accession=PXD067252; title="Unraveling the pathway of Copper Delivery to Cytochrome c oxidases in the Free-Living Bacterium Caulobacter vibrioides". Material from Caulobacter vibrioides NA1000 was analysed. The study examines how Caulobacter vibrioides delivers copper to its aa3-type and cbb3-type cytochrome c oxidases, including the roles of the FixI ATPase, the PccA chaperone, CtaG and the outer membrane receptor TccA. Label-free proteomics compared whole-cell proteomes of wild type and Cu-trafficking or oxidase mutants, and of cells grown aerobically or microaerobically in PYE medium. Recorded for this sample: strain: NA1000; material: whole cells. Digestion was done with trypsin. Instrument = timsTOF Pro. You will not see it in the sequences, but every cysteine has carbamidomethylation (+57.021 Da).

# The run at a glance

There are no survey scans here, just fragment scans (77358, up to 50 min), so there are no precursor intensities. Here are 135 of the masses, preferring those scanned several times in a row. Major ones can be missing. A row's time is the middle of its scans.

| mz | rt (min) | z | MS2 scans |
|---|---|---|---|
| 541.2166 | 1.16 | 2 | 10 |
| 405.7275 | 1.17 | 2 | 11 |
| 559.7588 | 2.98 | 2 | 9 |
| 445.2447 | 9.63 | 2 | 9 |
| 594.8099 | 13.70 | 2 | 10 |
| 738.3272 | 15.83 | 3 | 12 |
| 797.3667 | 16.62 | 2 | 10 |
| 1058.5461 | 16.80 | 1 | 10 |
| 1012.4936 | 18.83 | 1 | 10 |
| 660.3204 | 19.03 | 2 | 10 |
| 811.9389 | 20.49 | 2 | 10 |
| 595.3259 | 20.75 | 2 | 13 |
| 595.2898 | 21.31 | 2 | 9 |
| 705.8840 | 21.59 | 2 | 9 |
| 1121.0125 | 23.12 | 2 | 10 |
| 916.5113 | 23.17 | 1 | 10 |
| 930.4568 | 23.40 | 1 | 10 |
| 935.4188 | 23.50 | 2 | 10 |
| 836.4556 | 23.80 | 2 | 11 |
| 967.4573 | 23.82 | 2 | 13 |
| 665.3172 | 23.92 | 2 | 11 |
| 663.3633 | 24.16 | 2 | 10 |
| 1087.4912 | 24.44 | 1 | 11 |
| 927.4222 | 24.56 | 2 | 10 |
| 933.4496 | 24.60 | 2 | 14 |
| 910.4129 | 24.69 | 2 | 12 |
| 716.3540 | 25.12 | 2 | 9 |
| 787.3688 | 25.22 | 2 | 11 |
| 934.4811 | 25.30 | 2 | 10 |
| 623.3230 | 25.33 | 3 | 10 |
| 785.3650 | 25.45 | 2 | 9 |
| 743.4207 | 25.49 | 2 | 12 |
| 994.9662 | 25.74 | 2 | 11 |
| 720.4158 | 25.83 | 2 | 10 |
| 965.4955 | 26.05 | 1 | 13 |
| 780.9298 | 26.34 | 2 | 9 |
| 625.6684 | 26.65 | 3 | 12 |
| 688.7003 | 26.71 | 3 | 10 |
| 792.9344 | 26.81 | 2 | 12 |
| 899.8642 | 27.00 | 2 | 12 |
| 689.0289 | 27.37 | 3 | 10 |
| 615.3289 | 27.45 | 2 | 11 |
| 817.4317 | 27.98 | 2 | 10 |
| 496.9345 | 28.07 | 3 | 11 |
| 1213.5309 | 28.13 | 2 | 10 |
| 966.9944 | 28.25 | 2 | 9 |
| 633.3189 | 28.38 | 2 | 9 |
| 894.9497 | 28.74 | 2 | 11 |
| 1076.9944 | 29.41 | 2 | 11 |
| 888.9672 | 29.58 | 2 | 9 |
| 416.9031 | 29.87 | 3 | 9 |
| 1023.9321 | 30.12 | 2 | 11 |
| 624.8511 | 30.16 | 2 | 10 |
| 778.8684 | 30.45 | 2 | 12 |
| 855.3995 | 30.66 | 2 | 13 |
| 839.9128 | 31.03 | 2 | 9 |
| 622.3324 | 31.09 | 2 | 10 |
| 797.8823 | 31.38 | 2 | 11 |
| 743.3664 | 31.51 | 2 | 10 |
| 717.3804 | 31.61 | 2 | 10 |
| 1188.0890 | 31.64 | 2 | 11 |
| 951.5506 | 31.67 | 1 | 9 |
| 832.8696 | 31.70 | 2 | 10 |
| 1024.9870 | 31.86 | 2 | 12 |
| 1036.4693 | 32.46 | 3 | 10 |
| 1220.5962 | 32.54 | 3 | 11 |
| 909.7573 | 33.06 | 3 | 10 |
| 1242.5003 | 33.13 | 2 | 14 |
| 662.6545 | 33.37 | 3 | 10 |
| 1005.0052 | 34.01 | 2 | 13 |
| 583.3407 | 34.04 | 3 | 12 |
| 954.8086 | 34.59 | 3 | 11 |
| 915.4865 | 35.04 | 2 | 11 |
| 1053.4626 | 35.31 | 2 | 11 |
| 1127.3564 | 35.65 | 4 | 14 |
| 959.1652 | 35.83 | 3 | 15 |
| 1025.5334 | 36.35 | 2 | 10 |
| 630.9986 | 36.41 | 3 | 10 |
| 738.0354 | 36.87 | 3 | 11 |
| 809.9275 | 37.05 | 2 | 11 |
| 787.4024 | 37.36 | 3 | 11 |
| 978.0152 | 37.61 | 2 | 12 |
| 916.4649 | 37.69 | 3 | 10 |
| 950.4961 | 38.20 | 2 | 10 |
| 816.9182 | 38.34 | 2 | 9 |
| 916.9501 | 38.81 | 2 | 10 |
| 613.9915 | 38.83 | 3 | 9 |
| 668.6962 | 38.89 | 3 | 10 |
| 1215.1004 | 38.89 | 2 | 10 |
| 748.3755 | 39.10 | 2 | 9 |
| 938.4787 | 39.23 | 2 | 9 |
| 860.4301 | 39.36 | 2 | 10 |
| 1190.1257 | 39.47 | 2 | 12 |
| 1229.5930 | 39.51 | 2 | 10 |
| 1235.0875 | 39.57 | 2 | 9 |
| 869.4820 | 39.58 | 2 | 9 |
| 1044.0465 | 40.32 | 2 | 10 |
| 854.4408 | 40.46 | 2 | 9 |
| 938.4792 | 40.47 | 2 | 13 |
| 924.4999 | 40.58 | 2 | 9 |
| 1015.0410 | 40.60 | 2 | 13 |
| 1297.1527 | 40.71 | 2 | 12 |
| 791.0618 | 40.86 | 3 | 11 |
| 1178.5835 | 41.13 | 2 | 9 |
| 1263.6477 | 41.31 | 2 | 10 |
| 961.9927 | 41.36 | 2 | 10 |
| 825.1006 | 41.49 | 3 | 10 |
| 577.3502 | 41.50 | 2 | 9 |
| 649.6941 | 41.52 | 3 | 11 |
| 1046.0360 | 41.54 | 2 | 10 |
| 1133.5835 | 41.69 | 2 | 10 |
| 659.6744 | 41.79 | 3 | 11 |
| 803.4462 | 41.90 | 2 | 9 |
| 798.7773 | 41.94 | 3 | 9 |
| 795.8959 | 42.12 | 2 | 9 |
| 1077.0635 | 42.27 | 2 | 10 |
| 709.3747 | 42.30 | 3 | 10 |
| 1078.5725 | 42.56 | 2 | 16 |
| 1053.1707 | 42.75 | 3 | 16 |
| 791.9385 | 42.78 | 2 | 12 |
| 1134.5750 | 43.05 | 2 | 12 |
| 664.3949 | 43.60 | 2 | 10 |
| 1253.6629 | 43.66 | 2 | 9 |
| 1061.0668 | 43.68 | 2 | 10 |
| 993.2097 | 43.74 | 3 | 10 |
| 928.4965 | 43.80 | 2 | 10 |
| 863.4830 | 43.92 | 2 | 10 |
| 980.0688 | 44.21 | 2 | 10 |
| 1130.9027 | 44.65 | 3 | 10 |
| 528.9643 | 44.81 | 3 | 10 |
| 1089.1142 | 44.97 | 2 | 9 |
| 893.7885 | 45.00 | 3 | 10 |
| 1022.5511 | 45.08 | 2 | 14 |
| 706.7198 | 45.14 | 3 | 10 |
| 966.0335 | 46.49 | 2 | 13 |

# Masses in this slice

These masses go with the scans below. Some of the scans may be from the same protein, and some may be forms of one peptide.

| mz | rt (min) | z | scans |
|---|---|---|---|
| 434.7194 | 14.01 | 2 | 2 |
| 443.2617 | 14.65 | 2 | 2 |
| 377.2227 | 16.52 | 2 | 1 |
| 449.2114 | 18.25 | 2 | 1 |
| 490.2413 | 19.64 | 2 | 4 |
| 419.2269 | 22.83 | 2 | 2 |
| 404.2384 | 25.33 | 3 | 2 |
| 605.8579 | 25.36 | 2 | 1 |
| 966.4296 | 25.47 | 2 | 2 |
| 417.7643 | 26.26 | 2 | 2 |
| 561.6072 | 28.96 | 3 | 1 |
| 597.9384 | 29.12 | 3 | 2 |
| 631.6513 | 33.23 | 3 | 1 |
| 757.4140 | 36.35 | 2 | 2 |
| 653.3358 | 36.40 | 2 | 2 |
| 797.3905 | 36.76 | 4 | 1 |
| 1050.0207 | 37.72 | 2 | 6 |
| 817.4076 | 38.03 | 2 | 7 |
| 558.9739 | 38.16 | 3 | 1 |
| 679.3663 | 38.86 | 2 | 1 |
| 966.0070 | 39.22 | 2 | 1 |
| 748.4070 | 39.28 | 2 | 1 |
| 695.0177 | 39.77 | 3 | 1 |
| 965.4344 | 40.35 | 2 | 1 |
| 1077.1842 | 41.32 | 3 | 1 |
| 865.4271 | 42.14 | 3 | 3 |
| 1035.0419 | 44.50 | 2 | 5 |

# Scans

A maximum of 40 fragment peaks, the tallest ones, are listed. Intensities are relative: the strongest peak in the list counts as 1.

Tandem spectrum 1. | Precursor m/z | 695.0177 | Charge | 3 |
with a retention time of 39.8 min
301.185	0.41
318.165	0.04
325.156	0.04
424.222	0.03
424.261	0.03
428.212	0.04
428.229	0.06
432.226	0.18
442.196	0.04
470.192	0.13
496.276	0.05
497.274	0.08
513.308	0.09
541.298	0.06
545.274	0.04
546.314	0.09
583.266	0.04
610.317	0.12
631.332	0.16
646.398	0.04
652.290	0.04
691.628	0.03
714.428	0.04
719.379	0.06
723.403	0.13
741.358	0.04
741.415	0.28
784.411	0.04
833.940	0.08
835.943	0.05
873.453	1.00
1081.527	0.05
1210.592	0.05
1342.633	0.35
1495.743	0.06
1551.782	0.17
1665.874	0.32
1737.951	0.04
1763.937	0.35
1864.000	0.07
Possible identities:
1. AGLGELSLPENEPGSSIMPGK: good, 90%
Protein: Fumarate hydratase class II (fumC, Q9A6I5)
Ions assigned: 301.185 is y3, 432.226 is y4, 719.379 is y7, 873.453 is y9, 1342.633 is y13, 428.212 is b5, 541.298 is b6, 741.415 is b8, 1210.592 is b12, 428.229 is y9-H2O^2, 610.317 is b7-H2O, 723.403 is b8-H2O, 470.192 is int PENE

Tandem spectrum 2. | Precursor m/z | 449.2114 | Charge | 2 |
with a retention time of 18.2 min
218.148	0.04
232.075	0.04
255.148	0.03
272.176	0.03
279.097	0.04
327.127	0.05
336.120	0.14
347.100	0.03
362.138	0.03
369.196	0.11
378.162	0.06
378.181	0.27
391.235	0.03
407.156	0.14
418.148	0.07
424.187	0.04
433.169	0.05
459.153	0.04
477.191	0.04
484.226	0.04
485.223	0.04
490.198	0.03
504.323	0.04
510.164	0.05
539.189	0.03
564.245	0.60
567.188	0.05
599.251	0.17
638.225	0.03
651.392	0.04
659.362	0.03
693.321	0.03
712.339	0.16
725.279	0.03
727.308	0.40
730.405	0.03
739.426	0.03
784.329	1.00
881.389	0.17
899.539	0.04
Possible identities:
1. LGYDACAK: firm, 99%
Protein: Fumarate hydratase class II (fumC, Q9A6I5)
Ions assigned: 218.148 is y2, 378.181 is y3, 564.245 is y5, 727.308 is y6, 784.329 is y7, 232.075 is int AC, 279.097 is int YD, 336.120 is int GYD, 347.100 is int DAC, 407.156 is int GYDA, 510.164 is int YDAC
Probable second peptide in the scan: WLDDHGR/2 at m/z 449.71, with 369.196 is y3, 484.226 is y4, 599.251 is y5, 712.339 is y6

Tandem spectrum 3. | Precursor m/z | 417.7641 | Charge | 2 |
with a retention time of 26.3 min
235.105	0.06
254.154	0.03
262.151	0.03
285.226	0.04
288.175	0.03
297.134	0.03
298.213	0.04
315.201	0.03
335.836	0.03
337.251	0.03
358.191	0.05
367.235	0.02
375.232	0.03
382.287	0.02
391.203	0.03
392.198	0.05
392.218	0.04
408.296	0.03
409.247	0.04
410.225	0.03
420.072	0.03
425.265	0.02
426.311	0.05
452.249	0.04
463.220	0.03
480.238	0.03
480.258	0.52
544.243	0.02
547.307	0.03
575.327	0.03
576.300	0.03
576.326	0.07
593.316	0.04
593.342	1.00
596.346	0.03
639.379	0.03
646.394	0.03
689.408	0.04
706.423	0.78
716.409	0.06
Possible identities:
1. KLLAFSR: firm, 99%
Protein: histidine kinase (cckA, A0A0H3C8Q4)
Ions assigned: 262.151 is y2, 480.258 is y4, 593.342 is y5, 706.423 is y6, 426.311 is b4, 391.203 is y3-H2O, 392.198 is y3-NH3, 575.327 is y5-H2O, 689.408 is y6-NH3, 408.296 is b4-H2O, 409.247 is precursor-NH3^2, 298.213 is int LLA

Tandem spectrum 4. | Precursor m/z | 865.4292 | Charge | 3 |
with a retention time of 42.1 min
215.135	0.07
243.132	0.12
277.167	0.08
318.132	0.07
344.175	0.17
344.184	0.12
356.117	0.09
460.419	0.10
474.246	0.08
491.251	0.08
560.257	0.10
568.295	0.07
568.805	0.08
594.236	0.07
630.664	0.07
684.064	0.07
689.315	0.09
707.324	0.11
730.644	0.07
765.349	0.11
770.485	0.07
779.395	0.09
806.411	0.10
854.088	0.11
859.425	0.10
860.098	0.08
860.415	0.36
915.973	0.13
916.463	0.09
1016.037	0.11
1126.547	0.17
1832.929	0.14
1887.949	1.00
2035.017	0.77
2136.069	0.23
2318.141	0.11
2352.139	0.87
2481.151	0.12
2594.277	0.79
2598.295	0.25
Possible identities:
1. IETDTFGPIEVAADRYWGAQAQR: good, 90%
Protein: Fumarate hydratase class II (fumC, Q9A6I5)
Ions assigned: 568.295 is y9^2, 915.973 is y16^2, 1887.949 is y17, 2035.017 is y18, 2136.069 is y19, 2352.139 is y21, 2481.151 is y22, 243.132 is b2, 344.184 is b3, 560.257 is b5, 707.324 is b6, 689.315 is b6-H2O, 215.135 is a2, 859.425 is precursor-H2O^3, 2594.277 is precursor, 318.132 is int TDT

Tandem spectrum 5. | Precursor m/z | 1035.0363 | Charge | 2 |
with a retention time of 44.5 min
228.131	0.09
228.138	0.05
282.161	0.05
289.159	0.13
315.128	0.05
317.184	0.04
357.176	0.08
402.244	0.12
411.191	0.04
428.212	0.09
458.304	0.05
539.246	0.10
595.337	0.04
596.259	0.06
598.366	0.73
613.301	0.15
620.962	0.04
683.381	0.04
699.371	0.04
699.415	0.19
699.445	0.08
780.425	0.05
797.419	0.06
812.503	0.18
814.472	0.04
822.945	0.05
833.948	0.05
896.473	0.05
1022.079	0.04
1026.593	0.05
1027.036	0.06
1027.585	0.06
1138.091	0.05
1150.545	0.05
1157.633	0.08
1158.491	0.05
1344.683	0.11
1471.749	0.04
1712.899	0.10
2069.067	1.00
Possible identities:
1. LNEAQGLADMDVLTPVLNR: firm, 99%
Protein: diguanylate cyclase (dgcA, A0A0H3CCZ8)
Ions assigned: 289.159 is y2, 402.244 is y3, 598.366 is y5, 699.415 is y6, 812.503 is y7, 1026.593 is y9, 1157.633 is y10, 1712.899 is y16, 228.131 is b2, 357.176 is b3, 428.212 is b4, 613.301 is b6, 797.419 is b8, 1158.491 is b11, 411.191 is b4-NH3, 539.246 is b5-NH3, 596.259 is b6-NH3, 2069.067 is precursor, 315.128 is int NEA

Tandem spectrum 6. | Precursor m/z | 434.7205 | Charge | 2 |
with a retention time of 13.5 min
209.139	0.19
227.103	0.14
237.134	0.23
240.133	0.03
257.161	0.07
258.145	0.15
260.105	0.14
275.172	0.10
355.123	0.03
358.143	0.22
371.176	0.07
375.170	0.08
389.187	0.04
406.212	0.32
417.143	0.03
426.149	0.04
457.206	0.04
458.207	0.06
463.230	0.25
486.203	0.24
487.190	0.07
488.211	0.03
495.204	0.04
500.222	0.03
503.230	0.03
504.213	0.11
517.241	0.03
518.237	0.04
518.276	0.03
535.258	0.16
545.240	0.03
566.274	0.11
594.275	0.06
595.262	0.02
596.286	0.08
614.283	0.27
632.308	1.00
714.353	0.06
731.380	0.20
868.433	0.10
Possible identities:
1. HVPEMQK: firm, 99%
Protein: N-acetyl-gamma-glutamyl-phosphate reductase (argC, B8H555)
Ions assigned: 275.172 is y2, 406.212 is y3, 535.258 is y4, 632.308 is y5, 731.380 is y6, 237.134 is b2, 463.230 is b4, 594.275 is b5, 257.161 is y2-H2O, 258.145 is y2-NH3, 389.187 is y3-NH3, 517.241 is y4-H2O, 714.353 is y6-NH3, 209.139 is a2, 566.274 is a5, 868.433 is precursor, 227.103 is int PE, 260.105 is int MQ, 358.143 is int PEM, 486.203 is int PEMQ

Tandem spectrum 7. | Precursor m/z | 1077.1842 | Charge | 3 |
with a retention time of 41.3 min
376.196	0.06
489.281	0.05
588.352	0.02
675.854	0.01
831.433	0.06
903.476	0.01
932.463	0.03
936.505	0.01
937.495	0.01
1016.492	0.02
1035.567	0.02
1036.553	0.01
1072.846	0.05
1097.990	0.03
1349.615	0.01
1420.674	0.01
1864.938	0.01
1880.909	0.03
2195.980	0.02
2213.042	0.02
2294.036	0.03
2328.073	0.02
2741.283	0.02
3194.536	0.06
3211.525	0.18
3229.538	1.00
Possible identities:
1. LNDHFPLVVWQTGSGTQSNMN[Deamidated]ANEVISNR: tentative, 55%
2. LNDHFPLVVWQTGSGTQSN[Deamidated]MNANEVISNR: speculative, 30%
Protein: Fumarate hydratase class II (fumC, Q9A6I5)
Ions assigned (best match): 376.196 is y3, 489.281 is y4, 588.352 is y5, 831.433 is y7, 1349.615 is y12, 1097.990 is y20^2, 2294.036 is y21, 936.505 is b8, 1035.567 is b9, 1880.909 is b17, 2213.042 is b20, 2328.073 is b21, 2741.283 is b25, 932.463 is b17-NH3^2, 2195.980 is b20-NH3, 3229.538 is precursor

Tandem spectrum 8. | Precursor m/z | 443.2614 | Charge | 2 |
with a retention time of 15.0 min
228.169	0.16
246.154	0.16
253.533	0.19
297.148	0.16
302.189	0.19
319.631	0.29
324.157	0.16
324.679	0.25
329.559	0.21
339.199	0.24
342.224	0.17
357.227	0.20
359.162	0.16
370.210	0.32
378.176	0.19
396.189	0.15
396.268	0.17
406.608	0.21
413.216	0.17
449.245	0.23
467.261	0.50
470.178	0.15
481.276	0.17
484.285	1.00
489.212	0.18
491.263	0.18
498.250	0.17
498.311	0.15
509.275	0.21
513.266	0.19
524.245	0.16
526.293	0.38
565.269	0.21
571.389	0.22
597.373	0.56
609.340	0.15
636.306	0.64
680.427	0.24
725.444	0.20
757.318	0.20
Possible identities:
1. VKQQLQAA: good, 90%
Protein: histidine kinase (cckA, A0A0H3C8Q4)
Ions assigned: 228.169 is b2, 484.285 is b4, 597.373 is b5, 725.444 is b6, 513.266 is y5-NH3, 339.199 is b3-NH3, 467.261 is b4-NH3, 370.210 is int QQL

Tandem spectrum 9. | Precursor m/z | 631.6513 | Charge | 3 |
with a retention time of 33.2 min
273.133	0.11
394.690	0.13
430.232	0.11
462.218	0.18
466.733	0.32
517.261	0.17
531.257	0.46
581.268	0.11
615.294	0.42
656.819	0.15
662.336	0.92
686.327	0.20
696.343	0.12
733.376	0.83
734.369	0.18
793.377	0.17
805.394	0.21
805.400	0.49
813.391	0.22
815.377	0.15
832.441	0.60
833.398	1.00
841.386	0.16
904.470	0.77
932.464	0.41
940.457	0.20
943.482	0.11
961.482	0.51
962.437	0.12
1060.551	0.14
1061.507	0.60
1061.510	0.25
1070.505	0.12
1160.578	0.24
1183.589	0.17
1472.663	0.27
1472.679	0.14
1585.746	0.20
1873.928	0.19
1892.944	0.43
Possible identities:
1. HYKGEAFVEVASLDEAK: firm, 99%
Protein: N-acetyl-gamma-glutamyl-phosphate reductase (argC, B8H555)
Ions assigned: 462.218 is y4, 662.336 is y6, 733.376 is y7, 832.441 is y8, 961.482 is y9, 1060.551 is y10, 615.294 is b5, 686.327 is b6, 833.398 is b7, 932.464 is b8, 466.733 is b8^2, 1061.507 is b9, 531.257 is b9^2, 1160.578 is b10, 943.482 is y9-H2O, 815.377 is b7-H2O, 273.133 is a2, 805.400 is a7, 904.470 is a8, 1892.944 is precursor
Probable second peptide in the scan: IGADHSPYVICELSGNHNGSLER/4 at m/z 632.05, with 581.268 is b6, 841.386 is b8, 940.457 is b9, 1070.505 is y10, 1183.589 is y11, 1472.663 is y13, 1585.746 is y14

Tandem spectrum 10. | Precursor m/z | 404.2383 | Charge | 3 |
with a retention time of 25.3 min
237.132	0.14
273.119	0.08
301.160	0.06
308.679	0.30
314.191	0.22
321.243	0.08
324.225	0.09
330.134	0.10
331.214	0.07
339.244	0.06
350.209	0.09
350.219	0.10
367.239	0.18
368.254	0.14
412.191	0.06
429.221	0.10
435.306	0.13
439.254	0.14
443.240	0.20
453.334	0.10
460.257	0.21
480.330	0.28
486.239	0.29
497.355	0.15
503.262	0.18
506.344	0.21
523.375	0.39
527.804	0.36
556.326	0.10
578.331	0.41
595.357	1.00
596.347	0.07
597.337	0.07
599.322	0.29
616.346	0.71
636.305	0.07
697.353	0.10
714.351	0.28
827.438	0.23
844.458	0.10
Possible identities:
1. RPILDLGDRR: firm, 99%
Protein: Spx/MgsR-related protein (CCNA_01714, A0A0H3CA40)
Ions assigned: 331.214 is y2, 503.262 is y4, 616.346 is y5, 308.679 is y5^2, 844.458 is y7, 527.804 is y9^2, 367.239 is b3, 480.330 is b4, 595.357 is b5, 314.191 is y2-NH3, 429.221 is y3-NH3, 486.239 is y4-NH3, 599.322 is y5-NH3, 714.351 is y6-NH3, 827.438 is y7-NH3, 237.132 is b2-NH3, 350.219 is b3-NH3, 578.331 is b5-NH3, 339.244 is a3, 324.225 is int PIL, 439.254 is int PILD

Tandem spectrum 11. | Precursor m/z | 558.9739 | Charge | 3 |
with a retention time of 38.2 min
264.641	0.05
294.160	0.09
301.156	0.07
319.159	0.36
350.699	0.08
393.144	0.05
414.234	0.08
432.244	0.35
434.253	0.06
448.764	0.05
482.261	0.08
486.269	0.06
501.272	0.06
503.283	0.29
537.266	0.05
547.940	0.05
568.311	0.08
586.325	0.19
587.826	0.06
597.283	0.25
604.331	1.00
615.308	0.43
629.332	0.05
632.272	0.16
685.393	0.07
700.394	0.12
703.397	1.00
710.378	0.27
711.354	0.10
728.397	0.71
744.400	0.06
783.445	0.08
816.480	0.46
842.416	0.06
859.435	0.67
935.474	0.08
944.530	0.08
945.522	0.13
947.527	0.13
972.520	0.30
Possible identities:
1. KGVENSLMLVTALN[Deamidated]GK: good, 95%
Protein: Fumarate hydratase class II (fumC, Q9A6I5)
Ions assigned: 319.159 is y3, 432.244 is y4, 503.283 is y5, 604.331 is y6, 703.397 is y7, 816.480 is y8, 947.527 is y9, 414.234 is b4, 264.641 is b5^2, 615.308 is b6, 728.397 is b7, 859.435 is b8, 972.520 is b9, 586.325 is y6-H2O, 294.160 is y6-NH3^2, 685.393 is y7-H2O, 710.378 is b7-H2O, 711.354 is b7-NH3, 842.416 is b8-NH3, 700.394 is a7

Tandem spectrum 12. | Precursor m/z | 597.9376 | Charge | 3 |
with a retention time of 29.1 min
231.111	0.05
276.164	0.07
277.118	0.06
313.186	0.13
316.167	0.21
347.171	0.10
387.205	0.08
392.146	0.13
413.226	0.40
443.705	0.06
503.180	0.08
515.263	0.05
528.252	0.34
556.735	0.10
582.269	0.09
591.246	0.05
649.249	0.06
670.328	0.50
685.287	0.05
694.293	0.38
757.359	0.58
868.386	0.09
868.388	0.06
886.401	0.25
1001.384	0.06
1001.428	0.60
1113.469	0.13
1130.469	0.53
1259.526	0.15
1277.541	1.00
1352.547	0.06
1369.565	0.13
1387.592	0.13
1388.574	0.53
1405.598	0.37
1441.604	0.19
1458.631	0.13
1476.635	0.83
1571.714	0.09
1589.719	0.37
Possible identities:
1. AMIAQFEDESAADHTR: firm, 99%
Protein: N-acetyl-gamma-glutamyl-phosphate reductase (argC, B8H555)
Ions assigned: 276.164 is y2, 413.226 is y3, 528.252 is y4, 670.328 is y6, 757.359 is y7, 886.401 is y8, 443.705 is y8^2, 1001.428 is y9, 1130.469 is y10, 1277.541 is y11, 1405.598 is y12, 1476.635 is y13, 1589.719 is y14, 316.167 is b3, 387.205 is b4, 515.263 is b5, 868.388 is y8-H2O, 556.735 is y10-H2O^2, 1259.526 is y11-H2O, 1387.592 is y12-H2O, 1388.574 is y12-NH3, 694.293 is y12-H2O^2, 1458.631 is y13-H2O, 1571.714 is y14-H2O, 277.118 is int FE, 313.186 is int IAQ, 347.171 is int AQF, 392.146 is int FED

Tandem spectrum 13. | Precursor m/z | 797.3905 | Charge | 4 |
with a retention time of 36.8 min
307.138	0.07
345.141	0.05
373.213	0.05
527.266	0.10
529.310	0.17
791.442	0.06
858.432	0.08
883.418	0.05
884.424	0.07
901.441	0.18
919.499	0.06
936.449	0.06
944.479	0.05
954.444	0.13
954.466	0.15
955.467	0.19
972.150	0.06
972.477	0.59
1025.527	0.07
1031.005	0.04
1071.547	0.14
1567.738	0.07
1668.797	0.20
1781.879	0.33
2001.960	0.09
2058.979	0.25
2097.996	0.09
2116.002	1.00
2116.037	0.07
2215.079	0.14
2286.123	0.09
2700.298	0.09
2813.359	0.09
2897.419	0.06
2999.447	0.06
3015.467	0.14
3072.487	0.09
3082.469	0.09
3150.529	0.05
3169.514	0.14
Possible identities:
1. NGTTLREEAVGGGYLTNEEFEQYVRPEK: firm, 99%
Protein: Fumarate hydratase class II (fumC, Q9A6I5)
Ions assigned: 373.213 is y3, 529.310 is y4, 791.442 is y6, 919.499 is y7, 1567.738 is y12, 1668.797 is y13, 1781.879 is y14, 2001.960 is y16, 2058.979 is y17, 2116.002 is y18, 2215.079 is y19, 2286.123 is y20, 2700.298 is y23, 2813.359 is y24, 972.150 is y25^3, 3015.467 is y26, 3072.487 is y27, 901.441 is b8, 972.477 is b9, 1071.547 is b10, 2097.996 is y18-H2O, 2897.419 is y25-NH3, 883.418 is b8-H2O, 884.424 is b8-NH3, 954.466 is b9-H2O, 527.266 is b10-H2O^2, 858.432 is b17-H2O^2, 944.479 is a9, 345.141 is int TNE

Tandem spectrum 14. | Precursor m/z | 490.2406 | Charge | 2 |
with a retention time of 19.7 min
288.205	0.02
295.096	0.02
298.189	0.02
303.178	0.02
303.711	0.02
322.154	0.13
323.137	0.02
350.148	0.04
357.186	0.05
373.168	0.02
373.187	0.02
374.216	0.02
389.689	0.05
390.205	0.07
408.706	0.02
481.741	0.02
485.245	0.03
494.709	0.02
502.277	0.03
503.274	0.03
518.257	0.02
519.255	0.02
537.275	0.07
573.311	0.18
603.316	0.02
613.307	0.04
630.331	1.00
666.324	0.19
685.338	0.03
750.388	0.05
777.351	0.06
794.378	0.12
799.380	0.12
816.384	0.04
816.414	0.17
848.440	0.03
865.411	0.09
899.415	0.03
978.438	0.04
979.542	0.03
Possible identities:
1. YWGAQAQR: firm, 99%
Protein: Fumarate hydratase class II (fumC, Q9A6I5)
Ions assigned: 303.178 is y2, 374.216 is y3, 502.277 is y4, 573.311 is y5, 630.331 is y6, 816.414 is y7, 408.706 is y7^2, 350.148 is b2, 357.186 is y3-NH3, 485.245 is y4-NH3, 613.307 is y6-NH3, 799.380 is y7-NH3, 322.154 is a2
Probable second peptide in the scan: LAQEFSQR/2 at m/z 489.75, with 537.275 is y4, 666.324 is y5, 794.378 is y6, 865.411 is y7

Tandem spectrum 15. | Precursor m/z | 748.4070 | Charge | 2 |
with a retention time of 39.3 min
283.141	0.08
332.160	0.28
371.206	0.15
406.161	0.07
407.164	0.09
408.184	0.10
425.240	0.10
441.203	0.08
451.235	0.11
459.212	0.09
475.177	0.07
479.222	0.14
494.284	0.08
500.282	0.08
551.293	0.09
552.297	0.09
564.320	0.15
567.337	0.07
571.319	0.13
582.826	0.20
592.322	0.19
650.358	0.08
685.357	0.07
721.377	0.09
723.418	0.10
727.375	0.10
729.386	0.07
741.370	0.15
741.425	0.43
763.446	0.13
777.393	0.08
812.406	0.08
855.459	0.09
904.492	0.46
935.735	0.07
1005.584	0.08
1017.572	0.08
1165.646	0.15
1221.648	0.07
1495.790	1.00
Possible identities:
1. APYFIYGLSLSHK: good, 90%
Protein: N-acetyl-gamma-glutamyl-phosphate reductase (argC, B8H555)
Ions assigned: 371.206 is y3, 571.319 is y5, 741.425 is y7, 904.492 is y8, 1017.572 is y9, 582.826 is y10^2, 332.160 is b3, 479.222 is b4, 592.322 is b5, 812.406 is b7, 723.418 is y7-H2O, 500.282 is y9-H2O^2, 451.235 is a4, 564.320 is a5, 1495.790 is precursor

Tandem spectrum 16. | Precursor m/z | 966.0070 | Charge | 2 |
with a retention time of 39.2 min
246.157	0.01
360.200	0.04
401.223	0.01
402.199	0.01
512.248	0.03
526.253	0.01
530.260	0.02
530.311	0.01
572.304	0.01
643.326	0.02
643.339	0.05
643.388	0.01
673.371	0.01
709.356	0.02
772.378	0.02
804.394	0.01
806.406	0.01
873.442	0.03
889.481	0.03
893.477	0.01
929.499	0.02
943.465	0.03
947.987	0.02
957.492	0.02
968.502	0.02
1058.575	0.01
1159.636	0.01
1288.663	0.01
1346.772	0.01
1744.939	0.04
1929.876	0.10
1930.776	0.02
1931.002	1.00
Possible identities:
1. ADKSQLETAVMNLAVNAR: firm, 99%
Protein: histidine kinase (cckA, A0A0H3C8Q4)
Ions assigned: 246.157 is y2, 360.200 is y3, 530.311 is y5, 643.388 is y6, 1058.575 is y10, 1159.636 is y11, 1288.663 is y12, 1744.939 is y16, 402.199 is b4, 530.260 is b5, 643.339 is b6, 772.378 is b7, 873.442 is b8, 512.248 is b5-H2O, 957.492 is precursor-NH3^2, 1931.002 is precursor

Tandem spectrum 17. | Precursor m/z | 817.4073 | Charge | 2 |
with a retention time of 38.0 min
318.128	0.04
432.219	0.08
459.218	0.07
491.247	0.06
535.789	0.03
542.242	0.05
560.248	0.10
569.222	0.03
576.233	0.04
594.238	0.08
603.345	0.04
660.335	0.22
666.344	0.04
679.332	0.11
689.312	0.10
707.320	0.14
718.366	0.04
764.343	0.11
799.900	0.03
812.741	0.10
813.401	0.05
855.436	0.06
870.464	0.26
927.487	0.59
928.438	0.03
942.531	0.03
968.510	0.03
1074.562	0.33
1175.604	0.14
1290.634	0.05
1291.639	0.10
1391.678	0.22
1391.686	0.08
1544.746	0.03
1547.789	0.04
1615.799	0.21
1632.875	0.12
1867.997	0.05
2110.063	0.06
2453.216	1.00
Relative to scan 4, this peptide measures about 960.47 Da lighter. Recurring here: that scan's b5 and b6. Moved by the same mass: that scan's y17 to 927.487 (y9 here), y18 to 1074.562 (y10 here), y19 to 1175.604 (y11 here), y21 to 1391.678 (y13 here).
Possible identities:
1. IETDTFGPIEVAADR: firm, 99%
Protein: Fumarate hydratase class II (fumC, Q9A6I5)
Ions assigned: 432.219 is y4, 660.335 is y6, 870.464 is y8, 927.487 is y9, 1074.562 is y10, 1175.604 is y11, 1290.634 is y12, 1391.678 is y13, 560.248 is b5, 707.320 is b6, 764.343 is b7, 542.242 is b5-H2O, 689.312 is b6-H2O, 679.332 is a6, 318.128 is int TDT
Probable second peptide in the scan: EDVNQAIHSYGGITLHDVITDR/3 at m/z 818.41, with 603.345 is y5, 855.436 is y7, 968.510 is y8, 2110.063 is y19

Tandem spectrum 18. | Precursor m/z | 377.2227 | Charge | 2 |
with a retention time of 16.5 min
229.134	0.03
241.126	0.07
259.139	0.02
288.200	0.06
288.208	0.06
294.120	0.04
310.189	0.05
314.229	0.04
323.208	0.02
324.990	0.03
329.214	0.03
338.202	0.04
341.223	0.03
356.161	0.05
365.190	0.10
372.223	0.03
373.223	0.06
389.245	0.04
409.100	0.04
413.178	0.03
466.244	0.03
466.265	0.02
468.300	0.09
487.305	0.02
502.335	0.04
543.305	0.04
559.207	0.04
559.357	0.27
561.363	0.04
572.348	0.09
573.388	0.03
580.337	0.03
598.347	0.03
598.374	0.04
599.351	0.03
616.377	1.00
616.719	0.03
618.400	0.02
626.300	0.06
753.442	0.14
Possible identities:
1. HGGLLTR: firm, 98%
Protein: N-acetyl-gamma-glutamyl-phosphate reductase (argC, B8H555)
Ions assigned: 389.245 is y3, 502.335 is y4, 559.357 is y5, 616.377 is y6, 365.190 is b4, 259.139 is y2-NH3, 372.223 is y3-NH3, 598.374 is y6-H2O, 599.351 is y6-NH3, 753.442 is precursor

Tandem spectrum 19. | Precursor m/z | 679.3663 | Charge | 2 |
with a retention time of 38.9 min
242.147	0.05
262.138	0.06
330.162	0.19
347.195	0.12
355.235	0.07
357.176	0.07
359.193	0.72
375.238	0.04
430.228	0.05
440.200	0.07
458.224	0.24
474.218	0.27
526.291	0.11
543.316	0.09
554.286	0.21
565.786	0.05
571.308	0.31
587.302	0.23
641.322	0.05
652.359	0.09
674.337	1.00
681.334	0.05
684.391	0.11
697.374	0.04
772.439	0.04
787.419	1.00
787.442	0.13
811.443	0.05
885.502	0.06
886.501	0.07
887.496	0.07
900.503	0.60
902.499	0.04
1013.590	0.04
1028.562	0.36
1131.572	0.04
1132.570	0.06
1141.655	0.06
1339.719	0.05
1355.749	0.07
Possible identities:
1. TDLQLISIDPDK: firm, 99%
Protein: N-acetyl-gamma-glutamyl-phosphate reductase (argC, B8H555)
Ions assigned: 262.138 is y2, 359.193 is y3, 474.218 is y4, 587.302 is y5, 674.337 is y6, 787.419 is y7, 900.503 is y8, 1028.562 is y9, 1141.655 is y10, 330.162 is b3, 458.224 is b4, 571.308 is b5, 684.391 is b6, 554.286 is b5-NH3, 430.228 is a4, 543.316 is a5, 355.235 is int LQL, 357.176 is int DLQ

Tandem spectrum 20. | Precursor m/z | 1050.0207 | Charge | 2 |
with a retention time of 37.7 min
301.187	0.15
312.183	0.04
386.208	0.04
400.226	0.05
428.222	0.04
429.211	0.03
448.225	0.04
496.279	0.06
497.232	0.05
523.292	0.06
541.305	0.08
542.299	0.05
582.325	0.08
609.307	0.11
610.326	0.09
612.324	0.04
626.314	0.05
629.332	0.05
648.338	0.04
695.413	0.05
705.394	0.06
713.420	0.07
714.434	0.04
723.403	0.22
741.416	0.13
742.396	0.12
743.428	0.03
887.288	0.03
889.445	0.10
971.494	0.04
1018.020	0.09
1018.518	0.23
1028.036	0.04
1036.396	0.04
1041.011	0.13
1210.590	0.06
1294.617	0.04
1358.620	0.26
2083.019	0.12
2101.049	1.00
Relative to scan 1, the neutral mass is about 16.00 Da heavier. Recurring here: that scan's b5, b6, b8, b12 and y3. Moved by the same mass: scan 1's y4 to 448.225, y9 to 889.445, y13 to 1358.620.
Possible identities:
1. AGLGELSLPENEPGSSIM[Oxidation]PGK: good, 90%
Protein: Fumarate hydratase class II (fumC, Q9A6I5)
Ions assigned: 301.187 is y3, 448.225 is y4, 648.338 is y6, 889.445 is y9, 1358.620 is y13, 428.222 is b5, 541.305 is b6, 741.416 is b8, 1210.590 is b12, 523.292 is b6-H2O, 610.326 is b7-H2O, 723.403 is b8-H2O, 713.420 is a8, 1018.020 is precursor-CH4SO^2, 1041.011 is precursor-H2O^2

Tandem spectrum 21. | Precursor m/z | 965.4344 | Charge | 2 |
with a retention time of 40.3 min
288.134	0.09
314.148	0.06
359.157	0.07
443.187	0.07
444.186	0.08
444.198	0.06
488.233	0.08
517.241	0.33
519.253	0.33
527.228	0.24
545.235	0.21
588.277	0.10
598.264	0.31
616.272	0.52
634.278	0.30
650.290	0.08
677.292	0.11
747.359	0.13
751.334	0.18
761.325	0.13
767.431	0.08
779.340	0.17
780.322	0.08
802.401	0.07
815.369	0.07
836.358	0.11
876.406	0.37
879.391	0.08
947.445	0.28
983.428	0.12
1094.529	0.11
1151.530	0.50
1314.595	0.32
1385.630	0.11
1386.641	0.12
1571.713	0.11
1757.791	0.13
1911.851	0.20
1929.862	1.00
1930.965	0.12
Possible identities:
1. TAEGWAYGFAELDSEQR: firm, 99%
Protein: N-acetyl-gamma-glutamyl-phosphate reductase (argC, B8H555)
Ions assigned: 519.253 is y4, 634.278 is y5, 747.359 is y6, 876.406 is y7, 947.445 is y8, 1151.530 is y10, 1314.595 is y11, 1385.630 is y12, 1571.713 is y13, 1757.791 is y15, 879.391 is y15^2, 359.157 is b4, 545.235 is b5, 616.272 is b6, 779.340 is b7, 836.358 is b8, 983.428 is b9, 527.228 is b5-H2O, 598.264 is b6-H2O, 761.325 is b7-H2O, 517.241 is a5, 588.277 is a6, 1929.862 is precursor, 444.186 is int AEGW, 1386.641 is y12 iso1

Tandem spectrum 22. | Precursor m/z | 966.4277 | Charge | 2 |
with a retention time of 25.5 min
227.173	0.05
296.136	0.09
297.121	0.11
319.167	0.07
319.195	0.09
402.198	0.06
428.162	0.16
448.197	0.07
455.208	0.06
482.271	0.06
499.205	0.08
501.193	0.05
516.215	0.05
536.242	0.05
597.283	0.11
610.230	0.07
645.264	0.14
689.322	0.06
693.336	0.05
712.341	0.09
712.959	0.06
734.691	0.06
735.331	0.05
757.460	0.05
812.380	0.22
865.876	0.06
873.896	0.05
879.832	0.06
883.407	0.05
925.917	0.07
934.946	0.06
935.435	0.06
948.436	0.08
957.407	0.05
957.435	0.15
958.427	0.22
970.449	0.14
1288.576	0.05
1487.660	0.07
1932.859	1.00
Possible identities:
1. QGQMAEGM[Oxidation]LSAGGTDYTAK: firm, 99%
Protein: histidine kinase (cckA, A0A0H3C8Q4)
Ions assigned: 319.195 is y3, 597.283 is y5, 812.380 is y8, 883.407 is y9, 970.449 is y10, 1487.660 is y15, 873.896 is y17^2, 516.215 is b5, 645.264 is b6, 735.331 is y15-H2O^2, 296.136 is b3-H2O, 297.121 is b3-NH3, 428.162 is b4-NH3, 499.205 is b5-NH3, 957.435 is precursor-H2O^2

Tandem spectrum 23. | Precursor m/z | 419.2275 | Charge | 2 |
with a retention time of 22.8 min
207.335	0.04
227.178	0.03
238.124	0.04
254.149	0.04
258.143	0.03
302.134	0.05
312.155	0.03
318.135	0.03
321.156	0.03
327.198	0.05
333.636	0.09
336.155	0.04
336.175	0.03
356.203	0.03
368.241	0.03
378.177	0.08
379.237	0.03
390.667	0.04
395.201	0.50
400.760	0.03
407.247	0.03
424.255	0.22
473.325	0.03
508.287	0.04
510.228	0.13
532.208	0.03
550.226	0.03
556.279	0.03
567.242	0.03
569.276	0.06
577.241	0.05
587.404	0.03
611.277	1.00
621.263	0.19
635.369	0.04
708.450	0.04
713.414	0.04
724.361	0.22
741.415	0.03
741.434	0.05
Possible identities:
1. LITDYGR: good, 95%
Protein: histidine kinase (cckA, A0A0H3C8Q4)
Ions assigned: 395.201 is y3, 510.228 is y4, 611.277 is y5, 724.361 is y6, 227.178 is b2, 378.177 is y3-NH3

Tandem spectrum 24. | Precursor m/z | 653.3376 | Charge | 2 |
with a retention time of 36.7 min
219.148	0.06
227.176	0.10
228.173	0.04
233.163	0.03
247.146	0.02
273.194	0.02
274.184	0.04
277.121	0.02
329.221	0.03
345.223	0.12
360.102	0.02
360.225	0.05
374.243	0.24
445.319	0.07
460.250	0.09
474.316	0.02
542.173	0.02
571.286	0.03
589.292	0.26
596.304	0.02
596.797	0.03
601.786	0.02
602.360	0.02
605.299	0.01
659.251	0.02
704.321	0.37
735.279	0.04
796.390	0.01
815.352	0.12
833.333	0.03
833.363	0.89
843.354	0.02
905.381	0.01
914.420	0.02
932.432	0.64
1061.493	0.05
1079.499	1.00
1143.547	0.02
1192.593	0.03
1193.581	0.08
Possible identities:
1. ILFVEDEDAVR: firm, 99%
Protein: histidine kinase (cckA, A0A0H3C8Q4)
Ions assigned: 274.184 is y2, 345.223 is y3, 460.250 is y4, 589.292 is y5, 704.321 is y6, 833.363 is y7, 932.432 is y8, 1079.499 is y9, 1192.593 is y10, 596.797 is y10^2, 227.176 is b2, 374.243 is b3, 602.360 is b5, 571.286 is y5-H2O, 815.352 is y7-H2O, 914.420 is y8-H2O, 1061.493 is y9-H2O, 219.148 is int FV-CO, 247.146 is int FV, 360.102 is int DED, 360.225 is int LFV

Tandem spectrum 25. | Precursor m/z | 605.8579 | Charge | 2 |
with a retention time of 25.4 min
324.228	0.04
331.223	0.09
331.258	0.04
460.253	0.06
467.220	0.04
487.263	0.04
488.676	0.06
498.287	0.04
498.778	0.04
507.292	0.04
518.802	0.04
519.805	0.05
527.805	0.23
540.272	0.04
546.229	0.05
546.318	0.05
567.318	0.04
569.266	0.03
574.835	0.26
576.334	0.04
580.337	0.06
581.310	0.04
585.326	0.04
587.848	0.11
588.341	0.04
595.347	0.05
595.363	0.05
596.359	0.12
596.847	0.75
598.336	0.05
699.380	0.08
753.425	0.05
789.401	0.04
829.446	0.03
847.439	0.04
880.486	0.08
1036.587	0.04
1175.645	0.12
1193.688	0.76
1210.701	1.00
The same neutral mass as scan 10, in a different charge state and at about the same time. Recurring here: scan 10's b5, y2 and y9^2.
Possible identities:
1. RPILDLGDRR: good, 90%
Protein: Spx/MgsR-related protein (CCNA_01714, A0A0H3CA40)
Ions assigned: 331.223 is y2, 527.805 is y9^2, 595.363 is b5, 880.486 is b8, 1036.587 is b9, 518.802 is b9^2, 598.336 is y5-H2O, 596.847 is precursor-H2O^2, 1210.701 is precursor, 324.228 is int PIL

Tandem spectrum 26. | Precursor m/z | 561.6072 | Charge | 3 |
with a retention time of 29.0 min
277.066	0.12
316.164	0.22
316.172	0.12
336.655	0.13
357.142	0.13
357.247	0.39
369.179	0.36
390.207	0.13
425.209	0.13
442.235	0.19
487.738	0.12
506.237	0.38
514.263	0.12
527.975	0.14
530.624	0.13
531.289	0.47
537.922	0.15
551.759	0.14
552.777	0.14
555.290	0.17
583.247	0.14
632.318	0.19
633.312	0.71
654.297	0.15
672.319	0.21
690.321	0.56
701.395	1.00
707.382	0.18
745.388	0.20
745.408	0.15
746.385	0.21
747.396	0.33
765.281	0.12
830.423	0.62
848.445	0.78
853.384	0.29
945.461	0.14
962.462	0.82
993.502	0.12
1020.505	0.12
Possible identities:
1. HPVGDPSYEGLNEIR: good, 90%
Protein: histidine kinase (cckA, A0A0H3C8Q4)
Ions assigned: 531.289 is y4, 701.395 is y6, 993.502 is y8, 506.237 is b5, 690.321 is b7, 853.384 is b8, 514.263 is y4-NH3, 357.142 is int GDPS, 369.179 is int PVGD

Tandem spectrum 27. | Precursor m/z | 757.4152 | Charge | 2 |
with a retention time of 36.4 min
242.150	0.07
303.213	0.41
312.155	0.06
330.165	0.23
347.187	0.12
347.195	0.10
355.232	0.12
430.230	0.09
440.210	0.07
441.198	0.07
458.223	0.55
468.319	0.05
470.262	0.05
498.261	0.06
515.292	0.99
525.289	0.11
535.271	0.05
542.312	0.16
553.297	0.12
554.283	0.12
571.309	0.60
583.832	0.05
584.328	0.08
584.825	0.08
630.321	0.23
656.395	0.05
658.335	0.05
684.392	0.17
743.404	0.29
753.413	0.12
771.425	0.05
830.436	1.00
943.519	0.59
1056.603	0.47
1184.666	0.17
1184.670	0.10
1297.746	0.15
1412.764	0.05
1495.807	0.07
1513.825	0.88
Relative to scan 19, the neutral mass is about 156.10 Da heavier. Shared peaks include that scan's b3, b4, b5 and b6. Moved by the same mass: that scan's y3 to 515.292 (y4 here), y4 to 630.321 (y5 here), y5 to 743.404 (y6 here), y6 to 830.436 (y7 here), y7 to 943.519 (y8 here).
Possible identities:
1. TDLQLISIDPDKR: firm, 99%
Protein: N-acetyl-gamma-glutamyl-phosphate reductase (argC, B8H555)
Ions assigned: 303.213 is y2, 515.292 is y4, 630.321 is y5, 743.404 is y6, 830.436 is y7, 943.519 is y8, 1056.603 is y9, 1184.666 is y10, 1297.746 is y11, 1412.764 is y12, 330.165 is b3, 458.223 is b4, 571.309 is b5, 684.392 is b6, 771.425 is b7, 498.261 is y4-NH3, 583.832 is y10-H2O^2, 312.155 is b3-H2O, 440.210 is b4-H2O, 441.198 is b4-NH3, 553.297 is b5-H2O, 554.283 is b5-NH3, 753.413 is b7-H2O, 430.230 is a4, 656.395 is a6, 1513.825 is precursor, 242.150 is int LQ, 355.232 is int LQL, 468.319 is int LQLI, 470.262 is int DLQL

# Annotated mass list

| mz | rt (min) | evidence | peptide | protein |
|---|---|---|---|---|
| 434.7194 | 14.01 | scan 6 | HVPEMQK | argC |
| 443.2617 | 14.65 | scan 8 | VKQQLQAA | cckA |
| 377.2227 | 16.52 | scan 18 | HGGLLTR | argC |
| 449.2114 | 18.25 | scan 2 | LGYDACAK | fumC |
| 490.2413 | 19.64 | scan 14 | YWGAQAQR | fumC |
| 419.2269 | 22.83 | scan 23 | LITDYGR | cckA |
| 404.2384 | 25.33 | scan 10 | RPILDLGDRR | Spx/MgsR-related protein (A0A0H3CA40) |
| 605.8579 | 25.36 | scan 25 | RPILDLGDRR | Spx/MgsR-related protein (A0A0H3CA40) |
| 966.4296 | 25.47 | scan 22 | QGQMAEGM[Oxidation]LSAGGTDYTAK | cckA |
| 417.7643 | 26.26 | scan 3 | KLLAFSR | cckA |
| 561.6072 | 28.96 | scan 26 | HPVGDPSYEGLNEIR | cckA |
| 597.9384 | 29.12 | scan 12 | AMIAQFEDESAADHTR | argC |
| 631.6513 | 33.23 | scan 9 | HYKGEAFVEVASLDEAK | argC |
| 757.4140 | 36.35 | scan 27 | TDLQLISIDPDKR | argC |
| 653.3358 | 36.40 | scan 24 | ILFVEDEDAVR | cckA |
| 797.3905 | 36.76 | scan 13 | NGTTLREEAVGGGYLTNEEFEQYVRPEK | fumC |
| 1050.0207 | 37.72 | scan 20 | AGLGELSLPENEPGSSIM[Oxidation]PGK | fumC |
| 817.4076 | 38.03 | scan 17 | IETDTFGPIEVAADR | fumC |
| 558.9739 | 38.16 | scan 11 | KGVENSLMLVTALN[Deamidated]GK | fumC |
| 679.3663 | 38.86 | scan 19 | TDLQLISIDPDK | argC |
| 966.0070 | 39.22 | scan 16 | ADKSQLETAVMNLAVNAR | cckA |
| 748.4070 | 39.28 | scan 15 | APYFIYGLSLSHK | argC |
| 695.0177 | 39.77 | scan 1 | AGLGELSLPENEPGSSIMPGK | fumC |
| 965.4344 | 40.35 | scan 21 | TAEGWAYGFAELDSEQR | argC |
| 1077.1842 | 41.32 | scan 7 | LNDHFPLVVWQTGSGTQSNMN[Deamidated]ANEVISNR (site uncertain) | fumC |
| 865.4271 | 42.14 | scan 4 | IETDTFGPIEVAADRYWGAQAQR | fumC |
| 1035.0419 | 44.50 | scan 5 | LNEAQGLADMDVLTPVLNR | dgcA |

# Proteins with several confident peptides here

- Scans 1, 2, 4, 7, 11, 13, 14, 17 and 20: 8 peptides of Fumarate hydratase class II (fumC, Q9A6I5). These scans cover residues 6-28, 85-113, 304-324, 400-423 and 431-458 of its 463 residues.
- Scans 3, 8, 16, 22, 23, 24 and 26: 7 peptides of histidine kinase (cckA, A0A0H3C8Q4). These scans cover residues 137-155, 342-356, 368-374, 406-412, 419-436, 573-583 and 684-691 of its 691 residues.
- Scans 6, 9, 12, 15, 18, 19, 21 and 27: 8 peptides of N-acetyl-gamma-glutamyl-phosphate reductase (argC, B8H555). These scans cover residues 28-40, 88-104, 156-198 and 239-255 of its 317 residues.